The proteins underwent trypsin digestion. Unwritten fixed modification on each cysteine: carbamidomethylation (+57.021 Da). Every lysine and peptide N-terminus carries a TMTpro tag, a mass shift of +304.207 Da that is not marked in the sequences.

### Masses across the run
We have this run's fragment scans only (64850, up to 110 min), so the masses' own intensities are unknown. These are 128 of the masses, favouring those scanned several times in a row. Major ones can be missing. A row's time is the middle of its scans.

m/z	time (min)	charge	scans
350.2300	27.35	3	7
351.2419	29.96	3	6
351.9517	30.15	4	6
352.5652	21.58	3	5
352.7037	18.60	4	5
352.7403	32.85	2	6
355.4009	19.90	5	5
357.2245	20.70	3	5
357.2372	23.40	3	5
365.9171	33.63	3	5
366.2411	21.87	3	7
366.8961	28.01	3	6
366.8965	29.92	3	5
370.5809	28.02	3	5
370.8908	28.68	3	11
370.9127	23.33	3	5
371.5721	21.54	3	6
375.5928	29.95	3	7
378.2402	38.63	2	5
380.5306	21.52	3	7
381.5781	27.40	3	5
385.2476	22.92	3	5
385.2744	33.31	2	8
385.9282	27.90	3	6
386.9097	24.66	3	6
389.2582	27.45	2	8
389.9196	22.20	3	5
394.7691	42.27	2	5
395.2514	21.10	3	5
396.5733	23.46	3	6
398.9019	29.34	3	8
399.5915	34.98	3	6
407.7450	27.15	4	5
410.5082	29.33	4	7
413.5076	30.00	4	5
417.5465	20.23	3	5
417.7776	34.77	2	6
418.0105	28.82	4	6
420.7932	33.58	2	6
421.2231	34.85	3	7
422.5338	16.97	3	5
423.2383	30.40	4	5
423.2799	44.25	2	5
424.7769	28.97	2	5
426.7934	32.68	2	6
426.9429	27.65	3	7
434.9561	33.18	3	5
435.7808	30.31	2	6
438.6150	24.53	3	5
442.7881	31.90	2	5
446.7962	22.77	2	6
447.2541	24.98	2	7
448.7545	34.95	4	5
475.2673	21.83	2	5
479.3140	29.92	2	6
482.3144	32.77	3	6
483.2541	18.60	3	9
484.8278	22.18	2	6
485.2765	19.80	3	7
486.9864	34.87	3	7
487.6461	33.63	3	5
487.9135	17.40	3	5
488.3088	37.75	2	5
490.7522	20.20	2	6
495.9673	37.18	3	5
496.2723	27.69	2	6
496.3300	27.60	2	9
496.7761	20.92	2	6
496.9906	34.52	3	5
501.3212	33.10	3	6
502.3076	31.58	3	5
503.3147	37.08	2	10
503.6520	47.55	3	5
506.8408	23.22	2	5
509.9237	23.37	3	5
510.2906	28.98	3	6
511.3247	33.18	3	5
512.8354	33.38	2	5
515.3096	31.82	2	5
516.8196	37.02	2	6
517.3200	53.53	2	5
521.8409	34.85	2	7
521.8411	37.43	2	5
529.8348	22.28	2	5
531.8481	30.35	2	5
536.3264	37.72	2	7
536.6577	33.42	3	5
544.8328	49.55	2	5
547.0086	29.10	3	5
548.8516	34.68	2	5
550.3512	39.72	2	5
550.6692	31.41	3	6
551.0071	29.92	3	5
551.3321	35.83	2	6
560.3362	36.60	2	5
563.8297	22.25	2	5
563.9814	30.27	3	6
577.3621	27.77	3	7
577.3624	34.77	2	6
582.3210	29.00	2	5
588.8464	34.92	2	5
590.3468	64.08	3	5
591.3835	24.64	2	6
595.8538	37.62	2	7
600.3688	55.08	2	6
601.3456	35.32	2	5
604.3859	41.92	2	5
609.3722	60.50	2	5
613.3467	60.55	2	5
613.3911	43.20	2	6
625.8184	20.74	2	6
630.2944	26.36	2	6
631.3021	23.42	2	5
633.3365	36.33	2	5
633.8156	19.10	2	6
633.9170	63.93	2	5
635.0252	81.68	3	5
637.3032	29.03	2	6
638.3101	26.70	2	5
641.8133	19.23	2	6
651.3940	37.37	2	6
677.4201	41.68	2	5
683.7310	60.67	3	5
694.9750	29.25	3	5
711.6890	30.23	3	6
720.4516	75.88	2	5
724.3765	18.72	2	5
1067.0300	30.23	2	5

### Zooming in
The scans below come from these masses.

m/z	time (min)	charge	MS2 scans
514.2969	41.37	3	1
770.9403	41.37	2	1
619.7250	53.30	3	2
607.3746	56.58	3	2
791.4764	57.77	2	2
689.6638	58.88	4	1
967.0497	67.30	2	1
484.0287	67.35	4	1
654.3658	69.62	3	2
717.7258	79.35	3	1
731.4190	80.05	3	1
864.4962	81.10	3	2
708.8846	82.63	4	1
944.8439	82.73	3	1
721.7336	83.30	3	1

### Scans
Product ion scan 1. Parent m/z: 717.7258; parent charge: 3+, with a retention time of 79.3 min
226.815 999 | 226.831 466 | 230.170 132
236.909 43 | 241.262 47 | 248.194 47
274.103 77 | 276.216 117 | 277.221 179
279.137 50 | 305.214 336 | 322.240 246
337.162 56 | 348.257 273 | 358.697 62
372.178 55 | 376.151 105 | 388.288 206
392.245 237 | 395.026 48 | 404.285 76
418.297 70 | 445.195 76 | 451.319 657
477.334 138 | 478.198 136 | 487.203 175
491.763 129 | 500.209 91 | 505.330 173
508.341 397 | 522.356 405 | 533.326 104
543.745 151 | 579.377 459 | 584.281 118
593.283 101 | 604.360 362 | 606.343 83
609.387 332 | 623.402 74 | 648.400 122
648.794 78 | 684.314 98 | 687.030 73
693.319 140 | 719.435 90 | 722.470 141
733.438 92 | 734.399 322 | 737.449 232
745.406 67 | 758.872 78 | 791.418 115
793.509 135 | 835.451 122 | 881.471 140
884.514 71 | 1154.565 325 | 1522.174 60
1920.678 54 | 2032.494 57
Annotation:
451.319 y1+
508.341 y2+
579.377 y3+
737.449 y5+
884.514 y6+
404.285 b1+
606.343 b3+
734.399 b4+
881.471 b5+
1154.565 b8+
719.435 y5-H2O+
274.103 int(TGD)
305.214 cleaved tag
Match: VDSQFTGDIFGTAGK [confident, 99%]

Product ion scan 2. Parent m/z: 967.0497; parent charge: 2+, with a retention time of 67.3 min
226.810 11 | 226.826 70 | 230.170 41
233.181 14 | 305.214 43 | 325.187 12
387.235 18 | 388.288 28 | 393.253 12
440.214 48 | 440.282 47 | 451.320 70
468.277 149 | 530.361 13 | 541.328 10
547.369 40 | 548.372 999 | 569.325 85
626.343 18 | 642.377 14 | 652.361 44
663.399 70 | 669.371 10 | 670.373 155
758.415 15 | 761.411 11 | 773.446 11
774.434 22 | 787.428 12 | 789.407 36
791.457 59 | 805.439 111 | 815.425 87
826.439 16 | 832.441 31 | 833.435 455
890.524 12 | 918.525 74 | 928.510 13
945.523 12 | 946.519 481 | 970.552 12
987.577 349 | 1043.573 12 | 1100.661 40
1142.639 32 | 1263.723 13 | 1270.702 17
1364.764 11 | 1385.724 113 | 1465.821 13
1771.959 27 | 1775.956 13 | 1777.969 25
Annotation:
451.320 y1+
548.372 y2+
663.399 y3+
791.457 y4+
890.524 y5+
987.577 y6+
1100.661 y7+
1263.723 y8+
1364.764 y9+
1465.821 y10+
468.277 b1+
569.325 b2+
670.373 b3+
833.435 b4+
946.519 b5+
1043.573 b6+
1142.639 b7+
1270.702 b8+
1385.724 b9+
530.361 y2-H2O+
773.446 y4-H2O+
774.434 y4-NH3+
970.552 y6-NH3+
652.361 b3-H2O+
815.425 b4-H2O+
928.510 b5-H2O+
440.282 a1+
541.328 a2+
642.377 a3+
805.439 a4+
918.525 a5+
325.187 int(PVQ)
440.214 int(PVQD)
305.214 cleaved tag
Match: YTTYIPVQDPK [confident, 99%]

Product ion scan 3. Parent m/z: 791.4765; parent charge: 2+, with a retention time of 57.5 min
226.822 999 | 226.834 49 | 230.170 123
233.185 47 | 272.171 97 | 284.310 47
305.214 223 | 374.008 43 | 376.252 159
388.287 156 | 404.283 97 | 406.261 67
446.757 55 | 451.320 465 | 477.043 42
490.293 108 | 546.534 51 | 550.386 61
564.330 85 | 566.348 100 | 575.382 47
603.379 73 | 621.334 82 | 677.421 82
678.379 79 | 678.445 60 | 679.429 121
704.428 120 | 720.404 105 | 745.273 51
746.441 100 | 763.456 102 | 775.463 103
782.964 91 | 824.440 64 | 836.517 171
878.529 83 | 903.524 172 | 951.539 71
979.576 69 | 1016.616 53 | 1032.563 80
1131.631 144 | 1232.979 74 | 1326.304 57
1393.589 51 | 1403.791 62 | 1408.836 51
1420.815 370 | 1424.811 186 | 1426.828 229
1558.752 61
Annotation:
451.320 y1+
566.348 y2+
679.429 y3+
878.529 y5+
979.576 y6+
376.252 b1+
490.293 b2+
603.379 b3+
704.428 b4+
775.463 b5+
903.524 b6+
1016.616 b7+
1131.631 b8+
575.382 a3+
782.964 precursor-NH3++
305.214 cleaved tag
Match: ANLTAQIN[Deamidated]K [confident, 99%]

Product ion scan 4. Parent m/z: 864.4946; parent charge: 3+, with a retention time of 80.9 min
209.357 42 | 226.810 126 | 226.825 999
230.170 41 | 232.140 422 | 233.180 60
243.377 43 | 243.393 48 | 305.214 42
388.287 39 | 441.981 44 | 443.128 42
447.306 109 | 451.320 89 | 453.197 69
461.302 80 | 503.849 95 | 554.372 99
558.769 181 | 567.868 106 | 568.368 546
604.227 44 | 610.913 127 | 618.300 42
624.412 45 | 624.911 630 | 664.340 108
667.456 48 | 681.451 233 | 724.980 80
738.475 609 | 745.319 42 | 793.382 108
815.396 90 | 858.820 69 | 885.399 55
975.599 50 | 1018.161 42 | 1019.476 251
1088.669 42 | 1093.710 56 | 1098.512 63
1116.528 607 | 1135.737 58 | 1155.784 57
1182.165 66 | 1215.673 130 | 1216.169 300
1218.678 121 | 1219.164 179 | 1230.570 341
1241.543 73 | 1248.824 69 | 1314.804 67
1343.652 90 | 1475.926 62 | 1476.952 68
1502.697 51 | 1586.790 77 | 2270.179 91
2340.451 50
Annotation:
232.140 y2+
664.340 y6+
793.382 y7+
1019.476 y9+
1116.528 y10+
558.769 y10++
1230.570 y11+
1343.652 y12+
461.302 b2+
447.306 b3++
503.849 b4++
1135.737 b5+
568.368 b5++
1248.824 b6+
624.911 b6++
681.451 b7++
1475.926 b8+
738.475 b8++
453.197 y8-NH3++
1098.512 y10-H2O+
858.820 precursor-NH3+++
305.214 cleaved tag
Match: GVKLELINPPEEAFVDGR [confident, 99%]

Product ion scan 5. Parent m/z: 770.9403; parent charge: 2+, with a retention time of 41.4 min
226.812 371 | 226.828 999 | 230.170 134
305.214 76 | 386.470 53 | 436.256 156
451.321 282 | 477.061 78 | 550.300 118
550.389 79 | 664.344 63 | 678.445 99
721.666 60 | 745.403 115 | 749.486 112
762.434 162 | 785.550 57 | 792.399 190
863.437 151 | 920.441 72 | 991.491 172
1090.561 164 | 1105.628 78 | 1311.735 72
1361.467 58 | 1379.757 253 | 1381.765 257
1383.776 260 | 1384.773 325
Annotation:
451.321 y1+
550.389 y2+
678.445 y3+
749.486 y4+
1105.628 y7+
436.256 b1+
550.300 b2+
664.344 b3+
792.399 b4+
863.437 b5+
991.491 b6+
1090.561 b7+
762.434 precursor-NH3++
305.214 cleaved tag
Match: MNNQAQVK [confident, 99%]

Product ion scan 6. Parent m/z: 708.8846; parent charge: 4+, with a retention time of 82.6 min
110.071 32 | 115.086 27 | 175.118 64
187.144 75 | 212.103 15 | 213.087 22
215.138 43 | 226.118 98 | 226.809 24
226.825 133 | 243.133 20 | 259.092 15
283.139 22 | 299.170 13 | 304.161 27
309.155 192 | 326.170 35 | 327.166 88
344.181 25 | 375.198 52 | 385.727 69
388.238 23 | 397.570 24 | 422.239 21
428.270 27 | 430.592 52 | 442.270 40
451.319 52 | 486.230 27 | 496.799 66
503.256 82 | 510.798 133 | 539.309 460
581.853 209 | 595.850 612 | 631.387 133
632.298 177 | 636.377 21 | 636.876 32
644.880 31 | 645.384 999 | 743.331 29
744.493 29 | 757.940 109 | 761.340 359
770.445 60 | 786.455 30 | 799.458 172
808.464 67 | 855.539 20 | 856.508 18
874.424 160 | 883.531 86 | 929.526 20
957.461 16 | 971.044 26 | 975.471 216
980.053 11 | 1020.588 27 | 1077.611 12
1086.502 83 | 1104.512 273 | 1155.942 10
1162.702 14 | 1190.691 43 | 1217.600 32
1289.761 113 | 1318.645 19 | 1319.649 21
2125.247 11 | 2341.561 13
Annotation:
175.118 y1+
304.161 y2+
375.198 y3+
503.256 y4+
632.298 y5+
761.340 y6+
874.424 y7+
975.471 y8+
1104.512 y9+
1217.600 y10+
1318.645 y11+
770.445 b4+
385.727 b4++
883.531 b5+
442.270 b5++
1020.588 b6+
510.798 b6++
1077.611 b7+
539.309 b7++
1190.691 b8+
595.850 b8++
397.570 b8+++
1289.761 b9+
645.384 b9++
430.592 b9+++
757.940 b11++
808.464 b12++
929.526 b14++
980.053 b15++
486.230 y4-NH3+
743.331 y6-H2O+
957.461 y8-H2O+
1086.502 y9-H2O+
636.377 b9-H2O++
636.876 b9-NH3++
799.458 b12-H2O++
971.044 b15-H2O++
855.539 a5+
1162.702 a8+
187.144 int(TI-CO)
215.138 int(TI)
226.118 int(PQ)
243.133 int(IE)
259.092 int(EE)
309.155 int(PQT-H2O)
326.170 int(TIE-H2O)
327.166 int(PQT)
344.181 int(TIE)
110.071 imm(H)
1319.649 y11+ isotope
Match: THLNLHGLVPQTIETIEEQAER [confident, 99%]

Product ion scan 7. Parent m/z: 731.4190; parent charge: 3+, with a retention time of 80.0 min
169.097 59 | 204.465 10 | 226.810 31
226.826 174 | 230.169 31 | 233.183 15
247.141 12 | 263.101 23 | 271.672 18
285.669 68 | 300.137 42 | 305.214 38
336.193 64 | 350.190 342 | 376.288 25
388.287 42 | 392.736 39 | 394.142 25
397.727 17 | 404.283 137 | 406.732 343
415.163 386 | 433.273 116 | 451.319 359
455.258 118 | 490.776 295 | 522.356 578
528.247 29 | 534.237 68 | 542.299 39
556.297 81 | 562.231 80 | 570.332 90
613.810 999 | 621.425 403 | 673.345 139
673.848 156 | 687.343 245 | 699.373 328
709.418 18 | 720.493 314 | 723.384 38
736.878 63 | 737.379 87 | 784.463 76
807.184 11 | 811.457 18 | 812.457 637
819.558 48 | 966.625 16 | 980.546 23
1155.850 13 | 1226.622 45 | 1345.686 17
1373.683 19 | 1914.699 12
Annotation:
451.319 y1+
522.356 y2+
621.425 y3+
720.493 y4+
819.558 y5+
966.625 y6+
433.273 b1+
570.332 b2+
285.669 b2++
699.373 b3+
350.190 b3++
812.457 b4+
406.732 b4++
455.258 b5++
980.546 b6+
490.776 b6++
556.297 b7++
1226.622 b8+
613.810 b8++
1373.683 b9+
687.343 b9++
736.878 b10++
397.727 b4-H2O++
784.463 a4+
1345.686 a9+
169.097 int(PA)
247.141 int(FV)
263.101 int(DF)
300.137 int(PAM)
394.142 int(MDF)
415.163 int(PAMD)
562.231 int(PAMDF)
305.214 cleaved tag
737.379 b10++ isotope
Match: QHELPAMDFVVVAK [confident, 99%]

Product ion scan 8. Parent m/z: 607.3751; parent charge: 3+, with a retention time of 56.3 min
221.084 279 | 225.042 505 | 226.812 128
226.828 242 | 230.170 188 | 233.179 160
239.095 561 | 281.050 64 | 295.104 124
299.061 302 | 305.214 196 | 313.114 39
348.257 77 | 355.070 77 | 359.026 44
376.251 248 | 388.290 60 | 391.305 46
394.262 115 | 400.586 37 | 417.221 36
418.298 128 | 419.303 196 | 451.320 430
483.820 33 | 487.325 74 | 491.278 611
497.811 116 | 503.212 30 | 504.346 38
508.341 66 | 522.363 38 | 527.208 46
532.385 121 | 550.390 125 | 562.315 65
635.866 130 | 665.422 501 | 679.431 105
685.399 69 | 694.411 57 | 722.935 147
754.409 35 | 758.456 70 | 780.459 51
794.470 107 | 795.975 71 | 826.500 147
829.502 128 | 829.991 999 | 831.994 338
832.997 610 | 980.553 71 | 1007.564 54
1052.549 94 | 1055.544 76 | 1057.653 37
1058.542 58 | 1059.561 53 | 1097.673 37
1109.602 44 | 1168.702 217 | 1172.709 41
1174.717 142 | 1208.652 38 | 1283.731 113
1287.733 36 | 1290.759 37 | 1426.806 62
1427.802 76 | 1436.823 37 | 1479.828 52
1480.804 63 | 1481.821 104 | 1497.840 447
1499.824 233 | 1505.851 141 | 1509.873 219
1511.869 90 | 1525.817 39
Annotation:
451.320 y1+
550.390 y2+
679.431 y3+
826.500 y4+
665.422 y6++
722.935 y7++
376.251 b1+
491.278 b2+
562.315 b3+
497.811 b4++
635.866 b6++
685.399 b7++
348.257 a1+
780.459 int(AKFE)
305.214 cleaved tag
Match: AN[Deamidated]AKFEVK [confident, 99%]

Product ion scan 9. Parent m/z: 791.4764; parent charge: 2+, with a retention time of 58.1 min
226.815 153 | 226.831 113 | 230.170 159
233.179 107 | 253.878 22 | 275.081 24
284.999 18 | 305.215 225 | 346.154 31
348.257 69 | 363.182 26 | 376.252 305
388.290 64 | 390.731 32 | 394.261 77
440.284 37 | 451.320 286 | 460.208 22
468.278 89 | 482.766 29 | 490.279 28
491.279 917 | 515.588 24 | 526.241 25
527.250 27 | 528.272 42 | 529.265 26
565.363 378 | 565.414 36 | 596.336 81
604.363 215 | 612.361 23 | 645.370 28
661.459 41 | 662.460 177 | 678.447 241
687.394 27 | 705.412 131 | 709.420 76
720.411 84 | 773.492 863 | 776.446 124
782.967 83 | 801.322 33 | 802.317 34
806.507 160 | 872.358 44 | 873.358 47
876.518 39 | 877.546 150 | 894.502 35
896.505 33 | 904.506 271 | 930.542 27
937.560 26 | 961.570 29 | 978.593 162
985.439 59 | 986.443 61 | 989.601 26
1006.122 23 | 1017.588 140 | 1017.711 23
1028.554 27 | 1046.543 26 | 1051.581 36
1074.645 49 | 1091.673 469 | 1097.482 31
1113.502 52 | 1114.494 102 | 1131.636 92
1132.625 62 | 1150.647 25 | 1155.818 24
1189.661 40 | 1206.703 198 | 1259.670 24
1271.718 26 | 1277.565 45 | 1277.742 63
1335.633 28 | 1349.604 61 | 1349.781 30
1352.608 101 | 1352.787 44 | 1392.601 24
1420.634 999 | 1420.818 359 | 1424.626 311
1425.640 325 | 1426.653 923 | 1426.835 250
Same precursor as scan 3. A modification may sit on another residue here, which would move the fragments between the two sites. Shared peaks include scan 3's b1+, b8+ and y1+.
Annotation:
451.320 y1+
565.363 y2+
678.447 y3+
806.507 y4+
877.546 y5+
978.593 y6+
1091.673 y7+
1206.703 y8+
376.252 b1+
491.279 b2+
604.363 b3+
705.412 b4+
776.446 b5+
904.506 b6+
1017.588 b7+
1131.636 b8+
961.570 y6-NH3+
1074.645 y7-NH3+
687.394 b4-H2O+
348.257 a1+
989.601 a7+
782.967 precursor-NH3++
305.215 cleaved tag
Match: AN[Deamidated]LTAQINK [confident, 99%]

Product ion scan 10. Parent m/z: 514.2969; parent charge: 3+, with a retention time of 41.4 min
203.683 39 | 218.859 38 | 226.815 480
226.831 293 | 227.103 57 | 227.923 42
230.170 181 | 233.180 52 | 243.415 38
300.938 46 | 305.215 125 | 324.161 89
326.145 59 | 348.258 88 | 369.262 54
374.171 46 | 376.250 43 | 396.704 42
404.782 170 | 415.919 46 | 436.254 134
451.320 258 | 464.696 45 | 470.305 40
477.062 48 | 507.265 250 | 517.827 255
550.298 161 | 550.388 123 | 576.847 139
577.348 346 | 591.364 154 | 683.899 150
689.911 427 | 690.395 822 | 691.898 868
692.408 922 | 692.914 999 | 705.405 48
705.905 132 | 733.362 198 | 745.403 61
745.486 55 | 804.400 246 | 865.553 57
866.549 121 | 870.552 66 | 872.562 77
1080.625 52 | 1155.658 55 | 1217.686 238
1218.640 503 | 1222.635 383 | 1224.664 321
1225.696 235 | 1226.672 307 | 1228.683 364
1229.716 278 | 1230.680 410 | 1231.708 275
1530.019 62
The same neutral mass as scan 5, at another charge and at about the same time. The peaks in common include scan 5's b1+, b2+, y1+ and y2+.
Annotation:
451.320 y1+
550.388 y2+
436.254 b1+
550.298 b2+
305.215 cleaved tag
Match: MNNQAQVK [probable, 90%]

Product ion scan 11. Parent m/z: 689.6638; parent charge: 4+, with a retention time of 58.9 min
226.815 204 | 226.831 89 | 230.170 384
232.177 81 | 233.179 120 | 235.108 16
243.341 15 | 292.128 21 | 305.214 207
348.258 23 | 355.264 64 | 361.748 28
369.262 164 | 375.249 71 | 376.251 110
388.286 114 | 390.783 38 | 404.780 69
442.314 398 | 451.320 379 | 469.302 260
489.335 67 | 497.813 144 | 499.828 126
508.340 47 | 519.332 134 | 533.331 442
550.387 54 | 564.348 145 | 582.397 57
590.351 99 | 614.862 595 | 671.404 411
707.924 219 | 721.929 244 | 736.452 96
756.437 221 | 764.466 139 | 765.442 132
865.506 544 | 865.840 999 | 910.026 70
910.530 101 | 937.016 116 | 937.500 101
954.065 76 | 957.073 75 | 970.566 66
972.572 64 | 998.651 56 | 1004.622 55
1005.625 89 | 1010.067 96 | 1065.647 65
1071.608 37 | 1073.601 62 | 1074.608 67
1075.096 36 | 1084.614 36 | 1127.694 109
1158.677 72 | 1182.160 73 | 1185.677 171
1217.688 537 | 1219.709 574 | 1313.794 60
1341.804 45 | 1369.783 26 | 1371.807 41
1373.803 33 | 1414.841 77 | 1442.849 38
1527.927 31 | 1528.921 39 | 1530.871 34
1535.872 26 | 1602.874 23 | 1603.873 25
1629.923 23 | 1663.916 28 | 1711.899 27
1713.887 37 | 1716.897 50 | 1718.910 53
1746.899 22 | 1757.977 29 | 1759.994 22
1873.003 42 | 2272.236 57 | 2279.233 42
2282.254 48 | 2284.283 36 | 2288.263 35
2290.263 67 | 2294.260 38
Annotation:
451.320 y1+
442.314 y2++
998.651 y3+
499.828 y3++
1127.694 y4+
564.348 y4++
1313.794 y6+
1414.841 y7+
707.924 y7++
1527.927 y8+
764.466 y8++
910.026 y11++
1010.067 y13++
369.262 b1++
404.780 b2++
469.302 b3++
497.813 b4++
1065.647 b5+
533.331 b5++
614.862 b6++
1341.804 b7+
671.404 b7++
1442.849 b8+
721.929 b8++
765.442 b9++
1757.977 b11+
937.016 b12++
756.437 b9-H2O++
235.108 int(AY)
292.128 int(GAY)
305.214 cleaved tag
910.530 y11++ isotope
1528.921 y8+ isotope
Match: KAEGAYLTSVEDKK [confident, 99%]

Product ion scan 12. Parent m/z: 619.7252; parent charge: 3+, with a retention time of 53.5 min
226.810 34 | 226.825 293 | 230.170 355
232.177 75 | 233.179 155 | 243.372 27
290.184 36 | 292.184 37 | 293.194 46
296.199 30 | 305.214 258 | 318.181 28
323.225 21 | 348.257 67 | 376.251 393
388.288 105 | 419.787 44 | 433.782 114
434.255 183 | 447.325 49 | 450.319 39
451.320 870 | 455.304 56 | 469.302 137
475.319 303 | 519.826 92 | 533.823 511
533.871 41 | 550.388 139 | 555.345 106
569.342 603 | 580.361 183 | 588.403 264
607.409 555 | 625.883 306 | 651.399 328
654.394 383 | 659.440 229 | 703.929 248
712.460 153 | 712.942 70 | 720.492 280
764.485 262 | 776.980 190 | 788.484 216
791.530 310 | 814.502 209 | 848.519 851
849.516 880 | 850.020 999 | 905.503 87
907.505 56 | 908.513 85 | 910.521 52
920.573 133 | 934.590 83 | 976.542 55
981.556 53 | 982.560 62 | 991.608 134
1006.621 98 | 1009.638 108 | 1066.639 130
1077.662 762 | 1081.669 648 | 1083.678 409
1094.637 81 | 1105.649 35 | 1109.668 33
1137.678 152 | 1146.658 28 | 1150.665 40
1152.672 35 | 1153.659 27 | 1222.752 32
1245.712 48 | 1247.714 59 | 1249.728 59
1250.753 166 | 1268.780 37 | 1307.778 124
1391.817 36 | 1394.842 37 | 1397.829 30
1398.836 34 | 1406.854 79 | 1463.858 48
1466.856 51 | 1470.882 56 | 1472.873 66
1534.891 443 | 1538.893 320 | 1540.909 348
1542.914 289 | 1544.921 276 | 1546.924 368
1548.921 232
Annotation:
451.320 y1+
550.388 y2+
607.409 y3+
720.492 y4+
791.530 y5+
920.573 y6+
991.608 y7+
712.460 y8++
434.255 b1+
433.782 b2++
469.302 b3++
1066.639 b4+
533.823 b4++
1137.678 b5+
569.342 b5++
1250.753 b6+
625.883 b6++
1307.778 b7+
654.394 b7++
1406.854 b8+
703.929 b8++
305.214 cleaved tag
Match: EKAEALGVK [confident, 99%]

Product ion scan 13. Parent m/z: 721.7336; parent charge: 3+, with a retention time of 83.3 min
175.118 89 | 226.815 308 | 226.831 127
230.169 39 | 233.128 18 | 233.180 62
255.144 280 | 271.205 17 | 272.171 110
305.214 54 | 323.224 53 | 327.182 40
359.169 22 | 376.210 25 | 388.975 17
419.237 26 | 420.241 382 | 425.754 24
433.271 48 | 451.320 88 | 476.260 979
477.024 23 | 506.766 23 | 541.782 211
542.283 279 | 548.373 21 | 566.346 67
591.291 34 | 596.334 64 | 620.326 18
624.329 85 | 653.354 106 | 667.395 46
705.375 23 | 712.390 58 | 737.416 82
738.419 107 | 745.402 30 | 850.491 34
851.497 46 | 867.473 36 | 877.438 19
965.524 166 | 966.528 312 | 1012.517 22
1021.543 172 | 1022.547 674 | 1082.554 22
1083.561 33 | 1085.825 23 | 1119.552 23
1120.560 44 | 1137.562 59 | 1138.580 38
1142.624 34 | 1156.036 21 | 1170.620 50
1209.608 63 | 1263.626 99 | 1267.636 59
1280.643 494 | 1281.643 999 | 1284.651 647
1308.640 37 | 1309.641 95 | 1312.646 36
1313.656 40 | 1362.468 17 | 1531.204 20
Annotation:
451.320 y1+
566.346 y2+
667.395 y3+
738.419 y4+
867.473 y5+
966.528 y6+
433.271 b1+
596.334 b2+
653.354 b3+
1082.554 b7+
305.214 cleaved tag
1083.561 b7+ isotope
Match: QYGPFNAIVEATDK as its M+2 isotope [probable, 90%]

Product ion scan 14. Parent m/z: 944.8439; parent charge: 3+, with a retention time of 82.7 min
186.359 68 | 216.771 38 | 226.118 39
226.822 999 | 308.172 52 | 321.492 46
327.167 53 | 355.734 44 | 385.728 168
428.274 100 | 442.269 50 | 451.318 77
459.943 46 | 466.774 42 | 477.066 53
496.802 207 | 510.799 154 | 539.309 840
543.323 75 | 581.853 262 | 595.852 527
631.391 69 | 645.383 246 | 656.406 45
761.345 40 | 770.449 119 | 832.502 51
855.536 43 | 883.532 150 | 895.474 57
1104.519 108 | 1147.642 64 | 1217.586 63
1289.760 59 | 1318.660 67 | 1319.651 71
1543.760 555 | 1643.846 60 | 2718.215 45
Same neutral mass as scan 6, at another charge and at about the same time. Shared peaks include scan 6's b6++, b7++, b8++, b9+, b9++, y6+, y9+ and y11+.
Annotation:
761.345 y6+
1104.519 y9+
1318.660 y11+
1543.760 y13+
543.323 b2+
656.406 b3+
770.449 b4+
385.728 b4++
883.532 b5+
442.269 b5++
510.799 b6++
539.309 b7++
595.852 b8++
1289.760 b9+
645.383 b9++
855.536 a5+
226.118 int(PQ)
308.172 int(LHG)
327.167 int(PQT)
Match: THLNLHGLVPQTIETIEEQAER [confident, 99%]

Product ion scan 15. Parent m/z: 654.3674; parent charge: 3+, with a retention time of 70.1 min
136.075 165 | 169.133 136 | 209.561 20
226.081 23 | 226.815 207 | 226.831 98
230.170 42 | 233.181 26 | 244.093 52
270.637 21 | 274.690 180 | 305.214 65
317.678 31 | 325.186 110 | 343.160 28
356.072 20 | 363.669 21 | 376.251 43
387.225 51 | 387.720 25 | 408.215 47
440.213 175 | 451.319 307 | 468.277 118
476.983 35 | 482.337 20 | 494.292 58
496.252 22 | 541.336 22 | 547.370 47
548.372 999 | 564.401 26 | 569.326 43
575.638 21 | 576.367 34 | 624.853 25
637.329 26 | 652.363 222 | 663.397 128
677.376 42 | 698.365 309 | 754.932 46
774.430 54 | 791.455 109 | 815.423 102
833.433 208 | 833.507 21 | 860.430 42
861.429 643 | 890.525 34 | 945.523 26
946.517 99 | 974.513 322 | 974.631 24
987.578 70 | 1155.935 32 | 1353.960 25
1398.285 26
Against scan 2, this peptide measures about 28.00 Da heavier. Recurring here: that scan's b1+, b2+, y1+, y2+, y3+, y4+, y5+ and y6+. Shifted by that mass: that scan's b3+ to 698.365, b4+ to 861.429, b5+ to 974.513.
Annotation:
451.319 y1+
548.372 y2+
274.690 y2++
663.397 y3+
791.455 y4+
890.525 y5+
987.578 y6+
494.292 y6++
468.277 b1+
569.326 b2+
698.365 b3+
861.429 b4+
974.513 b5+
774.430 y4-NH3+
387.225 y4-H2O++
387.720 y4-NH3++
833.433 a4+
946.517 a5+
244.093 int(QD)
325.186 int(PVQ)
343.160 int(VQD)
440.213 int(PVQD)
136.075 imm(Y)
305.214 cleaved tag
Match: YTT[Formyl]YIPVQDPK [likely, 75%]

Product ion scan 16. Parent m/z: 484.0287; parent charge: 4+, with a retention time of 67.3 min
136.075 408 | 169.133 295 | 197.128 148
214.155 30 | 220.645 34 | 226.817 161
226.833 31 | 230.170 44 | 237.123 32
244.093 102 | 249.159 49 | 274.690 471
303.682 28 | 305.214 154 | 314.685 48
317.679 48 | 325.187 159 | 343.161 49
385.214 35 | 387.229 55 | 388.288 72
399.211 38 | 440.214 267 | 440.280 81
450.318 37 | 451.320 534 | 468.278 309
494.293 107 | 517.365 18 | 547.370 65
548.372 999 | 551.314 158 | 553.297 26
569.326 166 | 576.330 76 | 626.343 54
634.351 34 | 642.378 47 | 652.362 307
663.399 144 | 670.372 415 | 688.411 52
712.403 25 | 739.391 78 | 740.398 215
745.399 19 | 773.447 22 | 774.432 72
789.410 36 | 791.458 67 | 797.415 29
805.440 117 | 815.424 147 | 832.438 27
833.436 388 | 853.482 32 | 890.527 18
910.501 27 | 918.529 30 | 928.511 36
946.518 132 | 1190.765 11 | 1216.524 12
The same neutral mass as scan 2, in a different charge state and at about the same time. Shared peaks include scan 2's b3+, b4+, b5+, y1+, y2+, y3+, y4+ and y5+.
Annotation:
451.320 y1+
548.372 y2+
274.690 y2++
663.399 y3+
791.458 y4+
890.527 y5+
494.293 y6++
468.278 b1+
569.326 b2+
670.372 b3+
833.436 b4+
946.518 b5+
773.447 y4-H2O+
774.432 y4-NH3+
387.229 y4-H2O++
551.314 b2-H2O+
652.362 b3-H2O+
815.424 b4-H2O+
928.511 b5-H2O+
440.280 a1+
642.378 a3+
805.440 a4+
918.529 a5+
169.133 int(PV-CO)
197.128 int(PV)
244.093 int(QD)
325.187 int(PVQ)
343.161 int(VQD)
440.214 int(PVQD)
136.075 imm(Y)
305.214 cleaved tag
Match: YTTYIPVQDPK [confident, 99%]

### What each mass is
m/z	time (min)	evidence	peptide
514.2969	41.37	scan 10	MNNQAQVK
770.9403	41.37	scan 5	MNNQAQVK
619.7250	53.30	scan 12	EKAEALGVK
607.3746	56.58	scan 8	AN[Deamidated]AKFEVK
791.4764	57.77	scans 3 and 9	AN[Deamidated]LTAQINK
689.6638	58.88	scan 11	KAEGAYLTSVEDKK
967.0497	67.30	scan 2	YTTYIPVQDPK
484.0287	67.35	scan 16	YTTYIPVQDPK
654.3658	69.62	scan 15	YTT[Formyl]YIPVQDPK (uncertain)
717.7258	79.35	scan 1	VDSQFTGDIFGTAGK
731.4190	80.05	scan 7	QHELPAMDFVVVAK
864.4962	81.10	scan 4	GVKLELINPPEEAFVDGR
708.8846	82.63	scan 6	THLNLHGLVPQTIETIEEQAER
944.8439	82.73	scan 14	THLNLHGLVPQTIETIEEQAER
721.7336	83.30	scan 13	QYGPFNAIVEATDK as its M+2 isotope